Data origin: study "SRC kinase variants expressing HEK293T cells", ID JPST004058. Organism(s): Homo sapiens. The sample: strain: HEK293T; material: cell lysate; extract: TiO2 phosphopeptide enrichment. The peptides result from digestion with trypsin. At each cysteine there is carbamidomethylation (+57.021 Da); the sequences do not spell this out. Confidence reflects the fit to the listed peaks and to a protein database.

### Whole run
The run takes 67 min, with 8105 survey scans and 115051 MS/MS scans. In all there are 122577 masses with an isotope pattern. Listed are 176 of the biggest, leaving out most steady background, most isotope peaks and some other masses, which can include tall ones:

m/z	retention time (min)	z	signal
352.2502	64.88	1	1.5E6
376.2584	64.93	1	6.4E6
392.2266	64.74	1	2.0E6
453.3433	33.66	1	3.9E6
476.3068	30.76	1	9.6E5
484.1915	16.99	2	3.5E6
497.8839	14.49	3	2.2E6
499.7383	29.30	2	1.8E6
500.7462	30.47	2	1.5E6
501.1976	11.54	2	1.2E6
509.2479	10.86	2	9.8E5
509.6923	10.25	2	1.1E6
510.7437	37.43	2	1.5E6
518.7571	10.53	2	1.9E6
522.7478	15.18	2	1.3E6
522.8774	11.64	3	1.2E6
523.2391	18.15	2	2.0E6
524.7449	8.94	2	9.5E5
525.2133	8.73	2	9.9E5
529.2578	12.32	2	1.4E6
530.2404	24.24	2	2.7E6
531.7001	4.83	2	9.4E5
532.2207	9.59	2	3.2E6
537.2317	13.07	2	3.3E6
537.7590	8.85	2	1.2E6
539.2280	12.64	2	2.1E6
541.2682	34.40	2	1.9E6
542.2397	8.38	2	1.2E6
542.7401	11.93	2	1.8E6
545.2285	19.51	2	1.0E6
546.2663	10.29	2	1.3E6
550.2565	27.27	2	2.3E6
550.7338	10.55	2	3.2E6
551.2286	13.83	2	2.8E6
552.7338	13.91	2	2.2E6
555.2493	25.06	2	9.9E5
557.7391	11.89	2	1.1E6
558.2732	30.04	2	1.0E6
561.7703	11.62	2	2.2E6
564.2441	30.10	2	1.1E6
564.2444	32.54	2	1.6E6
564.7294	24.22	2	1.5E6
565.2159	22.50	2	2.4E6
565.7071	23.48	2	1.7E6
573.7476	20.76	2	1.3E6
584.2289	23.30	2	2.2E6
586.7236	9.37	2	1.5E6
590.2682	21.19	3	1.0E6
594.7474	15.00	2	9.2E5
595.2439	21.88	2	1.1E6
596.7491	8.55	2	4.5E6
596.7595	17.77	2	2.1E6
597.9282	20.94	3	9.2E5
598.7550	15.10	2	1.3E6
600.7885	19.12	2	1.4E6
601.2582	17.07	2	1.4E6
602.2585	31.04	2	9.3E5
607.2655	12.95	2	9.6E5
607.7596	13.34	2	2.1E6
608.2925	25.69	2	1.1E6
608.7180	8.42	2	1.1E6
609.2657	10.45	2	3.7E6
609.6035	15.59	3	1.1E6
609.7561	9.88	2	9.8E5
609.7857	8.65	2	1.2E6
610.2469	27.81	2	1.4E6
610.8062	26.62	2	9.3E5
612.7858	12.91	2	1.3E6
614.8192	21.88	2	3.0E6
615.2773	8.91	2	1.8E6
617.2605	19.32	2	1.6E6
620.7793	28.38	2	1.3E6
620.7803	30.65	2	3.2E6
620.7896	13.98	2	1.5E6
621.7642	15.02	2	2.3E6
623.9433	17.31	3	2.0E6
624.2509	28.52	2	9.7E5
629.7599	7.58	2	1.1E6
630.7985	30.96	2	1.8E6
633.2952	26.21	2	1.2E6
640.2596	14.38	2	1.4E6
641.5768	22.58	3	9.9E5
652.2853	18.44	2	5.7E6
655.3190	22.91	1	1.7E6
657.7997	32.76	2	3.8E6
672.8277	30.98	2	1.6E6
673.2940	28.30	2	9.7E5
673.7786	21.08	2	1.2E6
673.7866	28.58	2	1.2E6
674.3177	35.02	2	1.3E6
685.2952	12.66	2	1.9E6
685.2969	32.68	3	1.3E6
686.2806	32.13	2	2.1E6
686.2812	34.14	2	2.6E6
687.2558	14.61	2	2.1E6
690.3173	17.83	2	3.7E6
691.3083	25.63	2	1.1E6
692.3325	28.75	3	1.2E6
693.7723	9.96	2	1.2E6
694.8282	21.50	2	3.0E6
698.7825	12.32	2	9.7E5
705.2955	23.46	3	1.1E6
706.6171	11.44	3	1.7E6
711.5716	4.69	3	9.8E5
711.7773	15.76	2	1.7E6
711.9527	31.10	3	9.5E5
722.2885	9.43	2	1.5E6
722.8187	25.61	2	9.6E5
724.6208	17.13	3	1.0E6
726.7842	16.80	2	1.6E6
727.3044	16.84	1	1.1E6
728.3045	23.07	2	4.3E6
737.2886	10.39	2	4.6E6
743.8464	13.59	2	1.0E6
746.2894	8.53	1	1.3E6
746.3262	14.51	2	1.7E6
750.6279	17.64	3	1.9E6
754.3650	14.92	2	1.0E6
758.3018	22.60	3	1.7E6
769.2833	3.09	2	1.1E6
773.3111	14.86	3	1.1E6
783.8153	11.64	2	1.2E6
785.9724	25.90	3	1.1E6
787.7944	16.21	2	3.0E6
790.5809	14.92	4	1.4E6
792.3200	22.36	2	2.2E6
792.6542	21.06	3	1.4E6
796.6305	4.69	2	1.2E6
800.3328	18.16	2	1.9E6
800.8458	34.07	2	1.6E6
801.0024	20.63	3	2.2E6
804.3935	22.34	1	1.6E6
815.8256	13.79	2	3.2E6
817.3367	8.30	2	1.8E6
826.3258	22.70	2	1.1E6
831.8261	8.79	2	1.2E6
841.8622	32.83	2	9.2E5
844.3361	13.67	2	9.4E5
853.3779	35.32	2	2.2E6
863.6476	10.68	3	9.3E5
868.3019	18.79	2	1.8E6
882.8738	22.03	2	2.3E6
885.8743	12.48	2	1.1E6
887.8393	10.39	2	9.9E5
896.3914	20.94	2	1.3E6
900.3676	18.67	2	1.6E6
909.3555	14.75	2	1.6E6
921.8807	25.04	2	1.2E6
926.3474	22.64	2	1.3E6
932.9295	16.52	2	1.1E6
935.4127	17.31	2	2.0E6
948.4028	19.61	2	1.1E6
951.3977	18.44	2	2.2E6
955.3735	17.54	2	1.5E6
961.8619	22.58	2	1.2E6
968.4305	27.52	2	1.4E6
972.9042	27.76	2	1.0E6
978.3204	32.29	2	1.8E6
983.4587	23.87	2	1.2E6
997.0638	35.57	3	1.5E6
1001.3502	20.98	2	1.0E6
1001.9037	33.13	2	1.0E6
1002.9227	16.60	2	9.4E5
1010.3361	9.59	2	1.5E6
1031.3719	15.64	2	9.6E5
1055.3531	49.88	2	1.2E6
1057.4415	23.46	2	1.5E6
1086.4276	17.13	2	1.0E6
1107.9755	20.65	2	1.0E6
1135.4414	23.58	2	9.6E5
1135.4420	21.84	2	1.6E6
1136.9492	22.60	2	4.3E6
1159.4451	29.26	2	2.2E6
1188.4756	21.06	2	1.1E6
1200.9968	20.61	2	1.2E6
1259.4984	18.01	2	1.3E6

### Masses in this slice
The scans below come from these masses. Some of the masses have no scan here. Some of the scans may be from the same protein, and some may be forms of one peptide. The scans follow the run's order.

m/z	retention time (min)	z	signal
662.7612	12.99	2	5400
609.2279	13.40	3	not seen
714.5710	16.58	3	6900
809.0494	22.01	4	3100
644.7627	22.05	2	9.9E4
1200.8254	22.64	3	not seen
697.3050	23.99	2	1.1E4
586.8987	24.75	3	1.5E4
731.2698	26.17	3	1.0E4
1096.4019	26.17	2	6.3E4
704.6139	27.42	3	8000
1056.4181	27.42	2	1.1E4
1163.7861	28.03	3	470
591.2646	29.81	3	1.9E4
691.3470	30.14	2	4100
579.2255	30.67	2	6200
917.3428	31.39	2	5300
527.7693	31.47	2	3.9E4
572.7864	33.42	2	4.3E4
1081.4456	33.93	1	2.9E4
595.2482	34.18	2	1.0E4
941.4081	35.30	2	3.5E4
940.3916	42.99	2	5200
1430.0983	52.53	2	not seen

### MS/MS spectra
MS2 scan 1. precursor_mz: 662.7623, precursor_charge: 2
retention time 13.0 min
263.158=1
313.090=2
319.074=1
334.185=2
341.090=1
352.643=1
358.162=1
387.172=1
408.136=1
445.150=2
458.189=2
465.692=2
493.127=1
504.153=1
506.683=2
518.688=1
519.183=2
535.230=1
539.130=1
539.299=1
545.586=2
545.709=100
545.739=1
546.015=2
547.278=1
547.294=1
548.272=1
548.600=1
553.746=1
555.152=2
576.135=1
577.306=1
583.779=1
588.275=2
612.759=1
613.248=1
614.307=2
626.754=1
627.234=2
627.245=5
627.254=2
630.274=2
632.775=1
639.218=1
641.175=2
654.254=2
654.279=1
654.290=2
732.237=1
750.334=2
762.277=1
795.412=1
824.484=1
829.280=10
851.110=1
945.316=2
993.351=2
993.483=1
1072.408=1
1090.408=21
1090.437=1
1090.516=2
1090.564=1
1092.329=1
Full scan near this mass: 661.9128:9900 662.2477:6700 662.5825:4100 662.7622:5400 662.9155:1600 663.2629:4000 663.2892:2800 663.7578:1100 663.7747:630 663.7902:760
Plausible peptides:
#1 AYPY[Phospho]SQTGDDK, secure
Protein: CCAAT/enhancer-binding protein zeta (CEBPZ, Q03701)
Marked peaks:
535.23: y5
750.33: y7
993.35: y8
1090.41: y9
545.71: y9 2+
627.25: y10 2+
1072.41: y9-H2O
654.25: prec-NH3 2+
341.09: internal PY[Phospho]
504.15: internal YPY[Phospho]

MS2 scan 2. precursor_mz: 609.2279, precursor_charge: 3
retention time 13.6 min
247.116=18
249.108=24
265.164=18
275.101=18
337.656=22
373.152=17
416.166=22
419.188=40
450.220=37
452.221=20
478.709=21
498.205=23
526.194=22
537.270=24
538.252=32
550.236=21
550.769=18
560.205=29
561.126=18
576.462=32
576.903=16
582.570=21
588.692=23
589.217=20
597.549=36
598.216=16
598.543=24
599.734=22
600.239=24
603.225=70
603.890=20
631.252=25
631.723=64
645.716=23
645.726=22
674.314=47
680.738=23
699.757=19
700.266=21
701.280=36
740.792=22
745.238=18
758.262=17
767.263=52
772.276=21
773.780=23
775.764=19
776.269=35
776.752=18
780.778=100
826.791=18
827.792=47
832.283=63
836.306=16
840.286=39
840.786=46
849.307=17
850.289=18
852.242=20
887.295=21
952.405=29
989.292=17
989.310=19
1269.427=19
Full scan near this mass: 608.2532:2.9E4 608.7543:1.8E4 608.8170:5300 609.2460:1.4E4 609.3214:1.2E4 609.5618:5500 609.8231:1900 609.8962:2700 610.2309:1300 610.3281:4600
Plausible peptides:
#1 HQYSDY[Phospho]DYHSSSEK, secure
Protein: Tight junction protein 2 (TJP2, Q9UDY2)
Marked peaks:
450.22: y4
674.31: y6
337.66: y6 2+
419.19: y7 2+
952.41: y8
598.22: y9 2+
780.78: y12 2+
631.25: b5
989.31: b7
775.76: b12 2+
840.29: b13 2+
589.22: y9-H2O 2+
772.28: y12-NH3 2+
836.31: y13-NH3 2+
498.21: b4-H2O
767.26: b12-NH3 2+
603.23: prec-H2O 3+
561.13: internal SDY[Phospho]D
776.27: b12 2+ isotope
840.79: b13 2+ isotope

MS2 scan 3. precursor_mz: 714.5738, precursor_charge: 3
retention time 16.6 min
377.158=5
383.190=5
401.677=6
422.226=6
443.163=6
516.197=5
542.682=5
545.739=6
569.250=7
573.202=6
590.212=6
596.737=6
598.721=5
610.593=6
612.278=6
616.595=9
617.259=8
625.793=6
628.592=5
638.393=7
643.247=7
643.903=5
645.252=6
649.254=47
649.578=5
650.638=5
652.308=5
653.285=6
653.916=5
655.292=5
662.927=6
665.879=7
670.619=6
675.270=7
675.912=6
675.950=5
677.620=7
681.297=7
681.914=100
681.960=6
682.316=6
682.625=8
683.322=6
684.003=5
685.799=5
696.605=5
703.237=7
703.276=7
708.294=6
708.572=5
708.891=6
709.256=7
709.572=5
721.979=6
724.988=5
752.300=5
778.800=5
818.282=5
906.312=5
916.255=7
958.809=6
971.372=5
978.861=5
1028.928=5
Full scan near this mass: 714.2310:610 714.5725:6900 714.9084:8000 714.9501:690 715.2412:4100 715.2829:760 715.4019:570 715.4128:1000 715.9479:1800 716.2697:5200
Plausible peptides: not identified

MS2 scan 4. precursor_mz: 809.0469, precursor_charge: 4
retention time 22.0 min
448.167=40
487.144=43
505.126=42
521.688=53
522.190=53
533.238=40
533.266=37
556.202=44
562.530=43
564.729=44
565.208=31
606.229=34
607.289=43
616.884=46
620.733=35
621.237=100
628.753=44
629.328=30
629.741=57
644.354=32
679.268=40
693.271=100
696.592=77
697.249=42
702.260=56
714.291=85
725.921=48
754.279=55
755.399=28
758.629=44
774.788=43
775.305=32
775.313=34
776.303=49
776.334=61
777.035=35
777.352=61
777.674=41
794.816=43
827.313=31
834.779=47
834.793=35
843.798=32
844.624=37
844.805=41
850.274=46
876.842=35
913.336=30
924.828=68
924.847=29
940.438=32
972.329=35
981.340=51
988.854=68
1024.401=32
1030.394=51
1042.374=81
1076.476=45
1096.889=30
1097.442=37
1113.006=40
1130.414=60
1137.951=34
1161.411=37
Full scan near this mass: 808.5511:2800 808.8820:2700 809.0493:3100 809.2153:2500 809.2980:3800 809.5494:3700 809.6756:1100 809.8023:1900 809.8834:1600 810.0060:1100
Plausible peptides:
#1 DDDHGLMEESQQY[Phospho]CGSSEEDHGNQGNSK, uncertain
Protein: Zinc finger protein 483 (ZNF483, Q8TF39), if the peptide is right
Marked peaks:
533.27: y5
924.83: y16 2+
616.88: y16 3+
988.85: y17 2+
702.26: y18 3+
913.34: b8
1042.37: b9
521.69: b9 2+
565.21: b10 2+
693.27: b12 2+
714.29: y14-H2O 2+
448.17: b8-H2O 2+
556.20: b10-H2O 2+
522.19: b9 2+ isotope

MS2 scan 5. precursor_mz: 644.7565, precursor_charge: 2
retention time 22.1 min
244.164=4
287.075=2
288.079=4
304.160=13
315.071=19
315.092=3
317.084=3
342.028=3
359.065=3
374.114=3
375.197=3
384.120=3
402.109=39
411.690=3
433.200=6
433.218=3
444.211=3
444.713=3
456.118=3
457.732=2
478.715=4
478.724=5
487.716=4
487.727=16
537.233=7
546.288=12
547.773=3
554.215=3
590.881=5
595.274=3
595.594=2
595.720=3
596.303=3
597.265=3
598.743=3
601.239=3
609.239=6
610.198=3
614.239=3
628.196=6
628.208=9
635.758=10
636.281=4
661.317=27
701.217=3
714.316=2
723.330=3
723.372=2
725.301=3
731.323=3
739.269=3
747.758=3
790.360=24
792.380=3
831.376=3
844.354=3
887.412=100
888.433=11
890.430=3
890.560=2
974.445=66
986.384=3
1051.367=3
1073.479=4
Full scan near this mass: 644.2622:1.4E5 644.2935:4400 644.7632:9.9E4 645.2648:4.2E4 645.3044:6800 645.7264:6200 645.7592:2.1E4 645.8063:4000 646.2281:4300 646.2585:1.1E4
Plausible peptides:
#1 AY[Phospho]SPEDLEER, secure
Protein: Gem-associated protein 6 (GEMIN6, Q8WXD5)
Marked peaks:
304.16: y2
433.20: y3
546.29: y4
661.32: y5
790.36: y6
887.41: y7
444.21: y7 2+
974.45: y8
487.73: y8 2+
609.24: y9 2+
315.07: b2
402.11: b3
628.20: b5
478.72: y8-H2O 2+
610.20: b5-H2O
287.08: a2
374.11: a3
635.76: prec-H2O 2+

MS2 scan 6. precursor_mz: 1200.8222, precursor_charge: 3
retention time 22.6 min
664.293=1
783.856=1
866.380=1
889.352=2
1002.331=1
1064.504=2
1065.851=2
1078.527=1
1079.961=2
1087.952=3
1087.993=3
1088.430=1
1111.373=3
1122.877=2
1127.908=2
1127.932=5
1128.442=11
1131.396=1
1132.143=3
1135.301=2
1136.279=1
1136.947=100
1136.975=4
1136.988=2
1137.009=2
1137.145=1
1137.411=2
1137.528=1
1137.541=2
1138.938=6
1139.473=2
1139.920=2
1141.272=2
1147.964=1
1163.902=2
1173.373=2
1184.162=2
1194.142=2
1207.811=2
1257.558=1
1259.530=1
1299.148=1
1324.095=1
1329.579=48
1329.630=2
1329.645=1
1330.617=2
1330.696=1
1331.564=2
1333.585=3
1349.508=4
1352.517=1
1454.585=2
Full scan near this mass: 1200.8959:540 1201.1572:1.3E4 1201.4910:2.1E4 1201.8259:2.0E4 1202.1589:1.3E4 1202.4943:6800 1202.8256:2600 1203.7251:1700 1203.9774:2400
Plausible peptides: none found

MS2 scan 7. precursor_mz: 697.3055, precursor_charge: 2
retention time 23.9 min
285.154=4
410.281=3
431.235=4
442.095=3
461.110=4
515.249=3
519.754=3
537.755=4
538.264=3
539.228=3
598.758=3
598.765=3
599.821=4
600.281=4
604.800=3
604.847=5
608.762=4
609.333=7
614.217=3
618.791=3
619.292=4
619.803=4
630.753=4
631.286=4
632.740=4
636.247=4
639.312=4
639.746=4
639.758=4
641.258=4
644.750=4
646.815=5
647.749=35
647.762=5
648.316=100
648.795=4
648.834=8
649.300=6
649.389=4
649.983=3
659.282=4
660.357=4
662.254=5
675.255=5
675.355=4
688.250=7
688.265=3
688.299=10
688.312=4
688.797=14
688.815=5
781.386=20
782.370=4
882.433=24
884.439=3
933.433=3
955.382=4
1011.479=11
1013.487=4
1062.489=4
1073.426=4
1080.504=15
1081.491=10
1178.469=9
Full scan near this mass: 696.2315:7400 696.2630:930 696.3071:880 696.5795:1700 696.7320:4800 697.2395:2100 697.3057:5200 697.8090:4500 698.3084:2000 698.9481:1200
Plausible peptides:
#1 SKS[Phospho]ETGDSSIFR, secure
Protein: Signal-induced proliferation-associated 1-like protein 1 (SIPA1L1, O43166)
Marked peaks:
609.33: y5
781.39: y7
882.43: y8
1011.48: y9
1178.47: y10
1080.50: y10-H3PO4
604.80: y11-H3PO4 2+
285.15: b3-H3PO4
515.25: b5-H3PO4
648.32: prec-H3PO4 2+
688.30: prec-H2O 2+
688.80: prec-NH3 2+

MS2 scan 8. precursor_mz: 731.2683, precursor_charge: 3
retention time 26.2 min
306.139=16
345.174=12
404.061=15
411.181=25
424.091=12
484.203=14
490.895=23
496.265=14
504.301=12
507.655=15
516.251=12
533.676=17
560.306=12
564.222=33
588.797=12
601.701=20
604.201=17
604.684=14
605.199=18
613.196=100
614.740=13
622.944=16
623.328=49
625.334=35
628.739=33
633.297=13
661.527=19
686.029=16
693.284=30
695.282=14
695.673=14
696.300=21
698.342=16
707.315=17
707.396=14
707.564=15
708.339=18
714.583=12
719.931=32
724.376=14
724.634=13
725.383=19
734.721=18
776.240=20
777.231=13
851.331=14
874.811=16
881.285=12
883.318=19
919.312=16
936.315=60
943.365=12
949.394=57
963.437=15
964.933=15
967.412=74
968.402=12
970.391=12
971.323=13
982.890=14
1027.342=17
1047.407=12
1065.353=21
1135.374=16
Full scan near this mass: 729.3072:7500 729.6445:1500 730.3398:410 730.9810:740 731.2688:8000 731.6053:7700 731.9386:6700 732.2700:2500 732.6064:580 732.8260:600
Plausible peptides:
#1 LHCIVTY[Phospho]CEY[Phospho]CQEEK, secure
Protein: Zinc finger MYM-type protein 2 (ZMYM2, Q9UBW7)
Marked peaks:
693.28: y5
936.32: y6
1065.35: y7
613.20: y8 2+
734.72: y9 2+
971.32: y13 2+
411.18: b3
623.33: b5
724.38: b6
967.41: b7
484.20: b7 2+
564.22: b8 2+
628.74: b9 2+
604.68: y8-NH3 2+
949.39: b7-H2O

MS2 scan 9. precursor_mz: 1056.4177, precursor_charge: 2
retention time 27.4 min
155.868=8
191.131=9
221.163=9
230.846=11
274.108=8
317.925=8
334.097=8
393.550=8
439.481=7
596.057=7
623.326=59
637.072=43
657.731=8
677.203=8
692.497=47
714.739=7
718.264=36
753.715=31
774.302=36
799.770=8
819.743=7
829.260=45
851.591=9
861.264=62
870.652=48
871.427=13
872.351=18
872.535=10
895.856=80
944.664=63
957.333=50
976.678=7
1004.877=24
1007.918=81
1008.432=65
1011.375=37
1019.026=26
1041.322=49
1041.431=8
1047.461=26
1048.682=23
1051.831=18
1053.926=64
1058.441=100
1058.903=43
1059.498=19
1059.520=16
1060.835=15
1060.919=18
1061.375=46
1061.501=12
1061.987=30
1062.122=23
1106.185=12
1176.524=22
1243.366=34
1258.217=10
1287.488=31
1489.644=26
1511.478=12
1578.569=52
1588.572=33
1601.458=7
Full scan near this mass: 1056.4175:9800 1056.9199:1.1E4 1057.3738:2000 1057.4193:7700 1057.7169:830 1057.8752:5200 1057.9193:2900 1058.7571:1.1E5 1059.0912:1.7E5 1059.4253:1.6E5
Plausible peptides:
#1 LHCIVTYCEY[Phospho]CQEEK, probable
Protein: Zinc finger MYM-type protein 2 (ZMYM2, Q9UBW7)
Marked peaks:
1588.57: y11
623.33: b5
1047.46: b8
1176.52: b9

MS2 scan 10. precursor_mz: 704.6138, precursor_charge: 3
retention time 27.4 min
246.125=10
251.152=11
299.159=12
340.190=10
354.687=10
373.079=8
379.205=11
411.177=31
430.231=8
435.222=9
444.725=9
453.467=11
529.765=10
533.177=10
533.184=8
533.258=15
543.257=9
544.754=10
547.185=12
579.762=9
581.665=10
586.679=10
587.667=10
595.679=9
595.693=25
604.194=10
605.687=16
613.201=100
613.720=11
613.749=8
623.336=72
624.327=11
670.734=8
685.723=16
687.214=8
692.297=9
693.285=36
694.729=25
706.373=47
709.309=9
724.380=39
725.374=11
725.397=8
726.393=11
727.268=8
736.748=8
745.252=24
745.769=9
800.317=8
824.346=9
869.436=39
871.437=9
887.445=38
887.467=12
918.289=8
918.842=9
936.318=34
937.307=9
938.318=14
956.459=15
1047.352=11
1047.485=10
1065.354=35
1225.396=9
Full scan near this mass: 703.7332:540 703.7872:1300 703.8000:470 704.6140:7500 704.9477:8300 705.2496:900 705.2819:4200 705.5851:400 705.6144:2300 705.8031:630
Against scan 8, this peptide measures about 79.96 Da lighter. The peaks in common include that scan's b3, b5, b6, y5, y6, y7 and y8 2+. Shifted by that mass, divided by the ion's charge: scan 8's b7 to 887.45, y9 2+ to 694.73.
Plausible peptides:
#1 LHCIVTYCEY[Phospho]CQEEK, secure
Protein: Zinc finger MYM-type protein 2 (ZMYM2, Q9UBW7)
Marked peaks:
533.26: y4
693.29: y5
936.32: y6
1065.35: y7
533.18: y7 2+
1225.40: y8
613.20: y8 2+
694.73: y9 2+
745.25: y10 2+
251.15: b2
411.18: b3
623.34: b5
724.38: b6
887.45: b7
1047.49: b8
918.84: b13 2+
1047.35: y7-H2O
604.19: y8-H2O 2+
685.72: y9-H2O 2+
736.75: y10-NH3 2+
706.37: b6-H2O
869.44: b7-H2O
435.22: b7-H2O 2+
579.76: b9-H2O 2+
373.08: internal EY[Phospho]
547.19: internal CQEE

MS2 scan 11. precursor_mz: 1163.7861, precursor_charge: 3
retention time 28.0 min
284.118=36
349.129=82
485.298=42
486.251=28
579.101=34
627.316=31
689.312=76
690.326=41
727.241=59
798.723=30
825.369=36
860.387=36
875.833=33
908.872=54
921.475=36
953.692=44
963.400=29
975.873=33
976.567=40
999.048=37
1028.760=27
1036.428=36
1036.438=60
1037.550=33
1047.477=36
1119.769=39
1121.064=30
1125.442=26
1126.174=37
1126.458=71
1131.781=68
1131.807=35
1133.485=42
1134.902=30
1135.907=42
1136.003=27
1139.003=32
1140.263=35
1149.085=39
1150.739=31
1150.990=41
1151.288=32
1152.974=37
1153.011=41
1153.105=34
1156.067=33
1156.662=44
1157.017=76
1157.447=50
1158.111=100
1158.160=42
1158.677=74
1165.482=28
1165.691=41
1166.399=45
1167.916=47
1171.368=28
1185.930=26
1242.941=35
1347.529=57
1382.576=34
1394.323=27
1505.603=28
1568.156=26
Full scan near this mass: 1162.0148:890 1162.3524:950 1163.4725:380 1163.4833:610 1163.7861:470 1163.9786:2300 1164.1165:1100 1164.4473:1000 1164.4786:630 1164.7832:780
Plausible peptides:
#1 TPSLSS[Phospho]SGSSDGGTRPSSSQQGFGDDEACSMDTN, outside chance
#2 TPSLSSS[Phospho]GSSDGGTRPSSSQQGFGDDEACSMDTN, outside chance
#3 T[Phospho]PSLSSSGSSDGGTRPSSSQQGFGDDEACSMDTN, outside chance
#4 TPSLSSSGS[Phospho]SDGGTRPSSSQQGFGDDEACSMDTN, outside chance
Protein: Ubiquitin carboxyl-terminal hydrolase 4 (USP4, Q13107), if the peptide is right
Marked peaks for the leading candidate:
349.13: y3
727.24: y6
486.25: b5
1036.43: b21 2+
1505.60: b30 2+
963.40: b20-H2O 2+
1158.11: prec-NH3 3+

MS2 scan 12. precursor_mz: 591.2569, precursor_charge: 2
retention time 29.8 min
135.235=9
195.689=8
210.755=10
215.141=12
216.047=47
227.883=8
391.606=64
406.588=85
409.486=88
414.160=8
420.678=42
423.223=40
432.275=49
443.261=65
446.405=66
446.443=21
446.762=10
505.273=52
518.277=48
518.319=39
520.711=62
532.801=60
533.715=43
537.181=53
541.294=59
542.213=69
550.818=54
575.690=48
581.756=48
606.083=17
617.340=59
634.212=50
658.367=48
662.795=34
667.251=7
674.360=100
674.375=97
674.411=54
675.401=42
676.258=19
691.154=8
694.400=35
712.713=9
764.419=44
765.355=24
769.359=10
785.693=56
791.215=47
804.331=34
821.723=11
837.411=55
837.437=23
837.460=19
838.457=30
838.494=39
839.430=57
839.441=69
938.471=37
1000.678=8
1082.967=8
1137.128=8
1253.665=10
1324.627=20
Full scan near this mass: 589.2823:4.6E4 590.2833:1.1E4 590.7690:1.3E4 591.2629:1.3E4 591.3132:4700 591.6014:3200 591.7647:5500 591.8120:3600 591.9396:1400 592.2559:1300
Plausible peptides:
#1 Y[Phospho]TYGVNAWK, probable
Protein: Zinc finger MYM-type protein 2 (ZMYM2, Q9UBW7)
Marked peaks:
518.28: y4
617.34: y5
674.36: y6
938.47: y8

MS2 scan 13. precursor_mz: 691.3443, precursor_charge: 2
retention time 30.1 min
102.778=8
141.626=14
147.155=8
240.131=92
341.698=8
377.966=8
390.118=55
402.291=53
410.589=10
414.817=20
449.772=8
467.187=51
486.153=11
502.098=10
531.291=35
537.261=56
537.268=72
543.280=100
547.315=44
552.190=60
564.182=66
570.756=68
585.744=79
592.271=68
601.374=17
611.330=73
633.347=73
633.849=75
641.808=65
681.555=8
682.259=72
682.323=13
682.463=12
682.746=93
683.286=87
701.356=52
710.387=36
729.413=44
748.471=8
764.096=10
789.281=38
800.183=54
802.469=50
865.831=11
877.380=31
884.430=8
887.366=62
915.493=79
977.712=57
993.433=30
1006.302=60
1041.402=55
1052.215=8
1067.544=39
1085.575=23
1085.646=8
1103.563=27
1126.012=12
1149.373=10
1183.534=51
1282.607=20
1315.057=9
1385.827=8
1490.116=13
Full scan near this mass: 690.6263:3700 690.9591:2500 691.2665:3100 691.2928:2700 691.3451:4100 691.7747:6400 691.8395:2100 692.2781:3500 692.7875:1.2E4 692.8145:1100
Plausible peptides:
#1 VVTS[Phospho]GEQEAILR, favoured
#2 VVT[Phospho]SGEQEAILR, outside chance
Protein: Zinc finger protein 483 (ZNF483, Q8TF39)
Marked peaks for the leading candidate:
601.37: y5
729.41: y6
915.49: y8
1183.53: y10
592.27: y10 2+
1282.61: y11
641.81: y11 2+
467.19: b4
1085.58: y10-H3PO4
543.28: y10-H3PO4 2+
682.32: prec-H2O 2+

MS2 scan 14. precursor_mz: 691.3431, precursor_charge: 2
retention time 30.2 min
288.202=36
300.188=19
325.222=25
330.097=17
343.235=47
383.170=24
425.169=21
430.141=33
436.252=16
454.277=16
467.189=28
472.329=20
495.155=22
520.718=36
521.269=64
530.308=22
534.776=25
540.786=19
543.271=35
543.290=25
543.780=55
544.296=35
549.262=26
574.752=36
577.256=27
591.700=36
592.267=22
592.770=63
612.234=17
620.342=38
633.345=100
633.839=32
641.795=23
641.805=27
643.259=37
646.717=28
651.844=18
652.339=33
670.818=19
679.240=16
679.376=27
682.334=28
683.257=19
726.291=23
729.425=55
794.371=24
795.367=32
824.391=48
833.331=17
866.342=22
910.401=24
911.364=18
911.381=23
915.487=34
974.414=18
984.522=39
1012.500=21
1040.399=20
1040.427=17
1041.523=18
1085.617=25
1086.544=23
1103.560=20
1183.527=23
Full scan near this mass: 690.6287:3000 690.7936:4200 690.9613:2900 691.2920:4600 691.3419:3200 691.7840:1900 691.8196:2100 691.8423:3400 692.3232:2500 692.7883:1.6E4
Plausible peptides:
#1 VVTS[Phospho]GEQEAILR, probable
Protein: Zinc finger protein 483 (ZNF483, Q8TF39)
Marked peaks:
288.20: y2
472.33: y4
729.43: y6
915.49: y8
1183.53: y10
592.27: y10 2+
641.81: y11 2+
300.19: b3
467.19: b4
984.52: y9-H3PO4
543.29: y10-H3PO4 2+
682.33: prec-H2O 2+

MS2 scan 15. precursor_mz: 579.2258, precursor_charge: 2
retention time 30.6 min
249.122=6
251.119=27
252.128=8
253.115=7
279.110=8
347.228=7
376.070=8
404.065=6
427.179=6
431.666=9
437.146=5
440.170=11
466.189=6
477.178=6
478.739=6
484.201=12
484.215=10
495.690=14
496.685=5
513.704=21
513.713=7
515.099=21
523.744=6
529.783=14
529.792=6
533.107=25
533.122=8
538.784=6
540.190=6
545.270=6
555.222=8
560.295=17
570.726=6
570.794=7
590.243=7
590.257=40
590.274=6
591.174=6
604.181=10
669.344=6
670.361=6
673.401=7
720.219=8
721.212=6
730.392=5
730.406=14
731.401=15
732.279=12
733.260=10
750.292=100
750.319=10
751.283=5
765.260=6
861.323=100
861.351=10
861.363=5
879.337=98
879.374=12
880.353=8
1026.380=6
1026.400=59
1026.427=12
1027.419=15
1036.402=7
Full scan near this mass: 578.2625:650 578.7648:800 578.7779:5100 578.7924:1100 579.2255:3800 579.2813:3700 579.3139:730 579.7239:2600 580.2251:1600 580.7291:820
Plausible peptides:
#1 MFECY[Phospho]LSK, secure
Protein: Zinc finger MYM-type protein 2 (ZMYM2, Q9UBW7)
Marked peaks:
347.23: y3
590.26: y4
750.29: y5
879.34: y6
440.17: y6 2+
1026.40: y7
513.70: y7 2+
732.28: y5-H2O
733.26: y5-NH3
861.32: y6-H2O
251.12: a2
376.07: internal CY[Phospho]-CO
404.07: internal CY[Phospho]
437.15: internal FEC
515.10: internal ECY[Phospho]-H2O
533.11: internal ECY[Phospho]
604.18: internal CY[Phospho]LS

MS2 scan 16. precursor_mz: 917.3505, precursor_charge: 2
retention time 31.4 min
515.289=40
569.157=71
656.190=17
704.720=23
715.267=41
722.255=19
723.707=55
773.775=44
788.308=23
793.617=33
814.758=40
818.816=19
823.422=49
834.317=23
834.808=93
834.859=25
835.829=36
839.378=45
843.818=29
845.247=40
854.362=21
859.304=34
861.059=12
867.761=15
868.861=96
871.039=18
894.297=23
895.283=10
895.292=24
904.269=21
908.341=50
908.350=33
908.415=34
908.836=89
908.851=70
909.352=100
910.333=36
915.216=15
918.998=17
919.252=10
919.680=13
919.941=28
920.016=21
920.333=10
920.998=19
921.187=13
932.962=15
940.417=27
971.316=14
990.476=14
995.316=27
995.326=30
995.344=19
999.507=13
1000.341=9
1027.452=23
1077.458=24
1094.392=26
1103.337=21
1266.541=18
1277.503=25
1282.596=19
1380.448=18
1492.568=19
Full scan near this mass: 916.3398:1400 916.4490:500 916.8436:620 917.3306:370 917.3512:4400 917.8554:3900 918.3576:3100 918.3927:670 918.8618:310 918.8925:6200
Plausible peptides:
#1 EESAHWVTHTSY[Phospho]CF, probable
Protein: Replication termination factor 2 (RTF2, Q9BY42)
Marked peaks:
569.16: y3
656.19: y4
894.30: y6
995.33: y7
1094.39: y8
788.31: y12 2+
839.38: b7
940.42: b8
1077.46: b9
834.81: b13 2+
843.82: y13-H2O 2+
908.35: prec-H2O 2+
908.84: prec-NH3 2+
895.29: y6 isotope
908.85: prec-H2O 2+ isotope
909.35: prec-H2O 2+ 2nd isotope

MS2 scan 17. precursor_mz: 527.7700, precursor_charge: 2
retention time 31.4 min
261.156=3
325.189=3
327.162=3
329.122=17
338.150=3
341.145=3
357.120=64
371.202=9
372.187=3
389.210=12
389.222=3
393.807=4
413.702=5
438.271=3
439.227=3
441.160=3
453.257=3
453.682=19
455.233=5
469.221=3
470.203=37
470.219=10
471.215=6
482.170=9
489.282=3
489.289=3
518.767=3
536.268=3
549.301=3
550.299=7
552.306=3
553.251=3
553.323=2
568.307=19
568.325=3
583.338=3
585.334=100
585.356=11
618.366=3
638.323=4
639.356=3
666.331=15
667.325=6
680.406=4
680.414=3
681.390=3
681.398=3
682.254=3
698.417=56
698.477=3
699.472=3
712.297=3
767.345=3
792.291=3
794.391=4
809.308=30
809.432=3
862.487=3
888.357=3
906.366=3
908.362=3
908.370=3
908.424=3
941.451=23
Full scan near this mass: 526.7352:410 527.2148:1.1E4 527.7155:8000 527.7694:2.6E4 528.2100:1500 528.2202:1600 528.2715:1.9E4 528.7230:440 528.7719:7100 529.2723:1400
Plausible peptides:
#1 LY[Phospho]LPVQNK, secure
Protein: Cilia- and flagella-associated protein 20 (CFAP20, Q9Y6A4)
Marked peaks:
261.16: y2
389.21: y3
585.33: y5
698.42: y6
941.45: y7
357.12: b2
470.20: b3
666.33: b5
794.39: b6
908.42: b7
371.20: y3-H2O
372.19: y3-NH3
568.31: y5-NH3
681.39: y6-NH3
329.12: a2
518.77: prec-H2O 2+
438.27: internal LPVQ
439.23: internal PVQN

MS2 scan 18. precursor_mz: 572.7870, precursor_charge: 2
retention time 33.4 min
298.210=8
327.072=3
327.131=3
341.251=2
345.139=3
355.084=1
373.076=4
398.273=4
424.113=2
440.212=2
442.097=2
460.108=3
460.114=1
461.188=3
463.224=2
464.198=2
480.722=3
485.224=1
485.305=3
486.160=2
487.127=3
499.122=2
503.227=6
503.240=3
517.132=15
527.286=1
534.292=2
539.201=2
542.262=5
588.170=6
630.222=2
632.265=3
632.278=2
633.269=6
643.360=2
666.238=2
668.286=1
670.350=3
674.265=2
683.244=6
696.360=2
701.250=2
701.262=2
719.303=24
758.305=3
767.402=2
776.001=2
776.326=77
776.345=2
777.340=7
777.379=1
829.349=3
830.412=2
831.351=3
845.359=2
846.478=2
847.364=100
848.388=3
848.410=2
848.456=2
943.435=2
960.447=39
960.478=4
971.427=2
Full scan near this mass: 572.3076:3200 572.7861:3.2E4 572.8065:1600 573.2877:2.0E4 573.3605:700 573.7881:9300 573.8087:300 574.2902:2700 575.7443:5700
Plausible peptides:
#1 ALLAGSEY[Phospho]LK, secure
Protein: Eukaryotic translation initiation factor 3 subunit D (EIF3D, O15371)
Marked peaks:
503.23: y3
632.27: y4
719.30: y5
776.33: y6
847.36: y7
960.45: y8
480.72: y8 2+
298.21: b3
758.31: y6-H2O
829.35: y7-H2O
943.44: y8-NH3
345.14: internal AGSE
460.11: internal SEY[Phospho]
517.13: internal GSEY[Phospho]

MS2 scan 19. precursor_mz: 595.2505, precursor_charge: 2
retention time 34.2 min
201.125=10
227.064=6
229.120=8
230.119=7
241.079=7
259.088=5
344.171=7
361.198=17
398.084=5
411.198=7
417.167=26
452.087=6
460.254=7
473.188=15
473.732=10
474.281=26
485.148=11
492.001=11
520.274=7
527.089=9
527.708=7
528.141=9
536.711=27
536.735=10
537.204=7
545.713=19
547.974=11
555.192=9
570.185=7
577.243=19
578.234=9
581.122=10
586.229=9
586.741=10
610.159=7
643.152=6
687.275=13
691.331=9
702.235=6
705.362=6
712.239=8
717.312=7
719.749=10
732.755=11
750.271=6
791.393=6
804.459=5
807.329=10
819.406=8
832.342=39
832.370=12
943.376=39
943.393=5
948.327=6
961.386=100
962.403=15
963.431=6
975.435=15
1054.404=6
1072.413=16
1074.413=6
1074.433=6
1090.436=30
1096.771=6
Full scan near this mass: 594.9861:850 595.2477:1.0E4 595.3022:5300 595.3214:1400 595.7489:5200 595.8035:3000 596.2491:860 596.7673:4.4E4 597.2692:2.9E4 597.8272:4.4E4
Plausible peptides:
#1 VEEDY[Phospho]LWR, secure
Protein: Zinc finger MYM-type protein 2 (ZMYM2, Q9UBW7)
Marked peaks:
361.20: y2
474.28: y3
717.31: y4
832.34: y5
961.39: y6
1090.44: y7
545.71: y7 2+
229.12: b2
473.19: b4
344.17: y2-NH3
943.38: y6-H2O
1072.41: y7-H2O
536.71: y7-H2O 2+
537.20: y7-NH3 2+
201.13: a2
586.74: prec-NH3 2+

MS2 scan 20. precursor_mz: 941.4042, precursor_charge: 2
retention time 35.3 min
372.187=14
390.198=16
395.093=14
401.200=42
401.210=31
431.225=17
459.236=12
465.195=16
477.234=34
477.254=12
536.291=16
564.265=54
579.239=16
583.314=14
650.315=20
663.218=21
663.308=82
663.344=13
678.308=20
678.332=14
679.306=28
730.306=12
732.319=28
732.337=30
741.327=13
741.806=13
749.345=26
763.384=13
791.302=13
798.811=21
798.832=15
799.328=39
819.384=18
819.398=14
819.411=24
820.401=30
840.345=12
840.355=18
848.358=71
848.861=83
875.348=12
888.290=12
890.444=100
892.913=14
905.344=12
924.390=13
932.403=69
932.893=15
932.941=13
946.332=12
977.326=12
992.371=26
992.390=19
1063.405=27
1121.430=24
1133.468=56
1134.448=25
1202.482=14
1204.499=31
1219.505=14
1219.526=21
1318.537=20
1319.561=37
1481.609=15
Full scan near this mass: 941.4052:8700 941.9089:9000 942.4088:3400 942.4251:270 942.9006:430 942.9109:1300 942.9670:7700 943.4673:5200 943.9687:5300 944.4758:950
Plausible peptides:
#1 SVVDYNAY[Phospho]AGVWSQDK, secure
Protein: YTH domain-containing family protein 3 (YTHDF3, Q7Z739)
Marked peaks:
390.20: y3
477.23: y4
663.31: y5
819.40: y7
890.44: y8
1133.47: y9
1204.50: y10
1318.54: y11
1481.61: y12
798.83: y13 2+
848.36: y14 2+
401.20: b4
564.27: b5
678.31: b6
749.35: b7
992.37: b8
1063.41: b9
1219.51: b11
372.19: y3-H2O
732.32: b7-NH3
1202.48: b11-NH3
650.32: a6
932.40: prec-H2O 2+
932.89: prec-NH3 2+
848.86: y14 2+ isotope

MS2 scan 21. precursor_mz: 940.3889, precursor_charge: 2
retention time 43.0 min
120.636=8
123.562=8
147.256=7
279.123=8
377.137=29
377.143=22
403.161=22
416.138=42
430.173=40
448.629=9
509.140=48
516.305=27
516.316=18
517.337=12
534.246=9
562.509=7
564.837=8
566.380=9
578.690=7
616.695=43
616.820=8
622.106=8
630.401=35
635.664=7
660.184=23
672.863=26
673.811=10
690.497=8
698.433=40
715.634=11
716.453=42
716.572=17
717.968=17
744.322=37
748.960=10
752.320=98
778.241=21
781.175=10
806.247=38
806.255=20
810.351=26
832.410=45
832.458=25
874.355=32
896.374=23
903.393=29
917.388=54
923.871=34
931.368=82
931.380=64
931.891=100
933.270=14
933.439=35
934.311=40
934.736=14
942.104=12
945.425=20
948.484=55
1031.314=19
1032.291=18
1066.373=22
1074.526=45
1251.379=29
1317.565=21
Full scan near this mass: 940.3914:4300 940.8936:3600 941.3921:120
Plausible peptides:
#1 GGFDGEY[Phospho]QDDSLDLLR, probable
Protein: DnaJ homolog subfamily C member 21 (DNAJC21, Q5F1R6)
Marked peaks:
516.32: y4
1074.53: y9
1317.57: y10
752.32: y12 2+
377.14: b4
806.25: b7
934.31: b8
1251.38: b11
698.43: y6-H2O
874.36: y14-H2O 2+
1031.31: b9-H2O
1032.29: b9-NH3
778.24: a7
931.38: prec-H2O 2+
931.89: prec-NH3 2+

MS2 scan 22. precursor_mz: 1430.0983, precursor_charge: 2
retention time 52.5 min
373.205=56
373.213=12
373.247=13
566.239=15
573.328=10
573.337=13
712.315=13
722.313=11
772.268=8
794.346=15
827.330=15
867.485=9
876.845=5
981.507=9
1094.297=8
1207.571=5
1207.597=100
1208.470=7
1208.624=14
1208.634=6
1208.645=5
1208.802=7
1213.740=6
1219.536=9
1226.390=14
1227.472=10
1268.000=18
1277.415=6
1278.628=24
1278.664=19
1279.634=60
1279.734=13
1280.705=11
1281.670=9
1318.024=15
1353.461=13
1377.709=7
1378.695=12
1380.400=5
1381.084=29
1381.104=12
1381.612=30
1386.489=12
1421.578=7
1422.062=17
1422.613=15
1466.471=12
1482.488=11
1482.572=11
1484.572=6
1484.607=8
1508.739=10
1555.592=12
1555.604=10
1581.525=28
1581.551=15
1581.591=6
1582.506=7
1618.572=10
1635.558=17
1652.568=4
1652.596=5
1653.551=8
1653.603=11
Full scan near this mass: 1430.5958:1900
Plausible peptides:
#1 [Gln->pyro-Glu]-QITQEEDDS[Phospho]DEEVAPENFFSLPEK, probable
Protein: Proline-rich protein PRCC (PRCC, Q92733)
Marked peaks:
373.21: y3
573.33: y5
981.51: y8
1207.60: y10
1278.63: y11
1377.71: y12
1318.02: y22 2+
712.32: b6
827.33: b7
1353.46: b11
1482.49: b12
1581.55: b13
1652.60: b14
566.24: b5-NH3
1635.56: b14-NH3
1381.10: prec-H3PO4 2+
1421.58: prec-NH3 2+
722.31: internal PENFFS
1381.61: prec-H3PO4 2+ isotope
1653.60: b14 isotope

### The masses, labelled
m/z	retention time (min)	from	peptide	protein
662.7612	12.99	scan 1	AYPY[Phospho]SQTGDDK	CEBPZ
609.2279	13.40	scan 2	HQYSDY[Phospho]DYHSSSEK	TJP2
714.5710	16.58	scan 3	not assigned	-
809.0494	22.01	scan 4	DDDHGLMEESQQY[Phospho]CGSSEEDHGNQGNSK (uncertain)	ZNF483, if the peptide is right
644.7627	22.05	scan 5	AY[Phospho]SPEDLEER	GEMIN6
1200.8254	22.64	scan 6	not assigned	-
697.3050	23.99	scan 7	SKS[Phospho]ETGDSSIFR	SIPA1L1
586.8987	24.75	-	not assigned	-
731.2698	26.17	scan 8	LHCIVTY[Phospho]CEY[Phospho]CQEEK	ZMYM2
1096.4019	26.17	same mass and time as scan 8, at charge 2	LHCIVTY[Phospho]CEY[Phospho]CQEEK	ZMYM2
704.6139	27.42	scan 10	LHCIVTYCEY[Phospho]CQEEK	ZMYM2
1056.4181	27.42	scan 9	LHCIVTYCEY[Phospho]CQEEK	ZMYM2
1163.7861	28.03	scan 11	TPSLSS[Phospho]SGSSDGGTRPSSSQQGFGDDEACSMDTN (only a guess)	USP4, if the peptide is right
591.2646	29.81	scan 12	Y[Phospho]TYGVNAWK	ZMYM2
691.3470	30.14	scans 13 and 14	VVTS[Phospho]GEQEAILR	ZNF483
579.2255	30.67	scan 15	MFECY[Phospho]LSK	ZMYM2
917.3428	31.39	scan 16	EESAHWVTHTSY[Phospho]CF	RTF2
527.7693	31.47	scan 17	LY[Phospho]LPVQNK	CFAP20
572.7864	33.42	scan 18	ALLAGSEY[Phospho]LK	EIF3D
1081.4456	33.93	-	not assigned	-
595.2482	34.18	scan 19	VEEDY[Phospho]LWR	ZMYM2
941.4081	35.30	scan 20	SVVDYNAY[Phospho]AGVWSQDK	YTHDF3
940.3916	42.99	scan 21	GGFDGEY[Phospho]QDDSLDLLR	DNAJC21
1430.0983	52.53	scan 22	[Gln->pyro-Glu]-QITQEEDDS[Phospho]DEEVAPENFFSLPEK	PRCC

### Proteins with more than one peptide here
- Scans 8, 9, 10, 12, 15 and 19: 4 peptides of Zinc finger MYM-type protein 2 (ZMYM2, Q9UBW7). These scans cover residues 674-688, 1072-1080, 1196-1203 and 1306-1313 of its 1377 residues.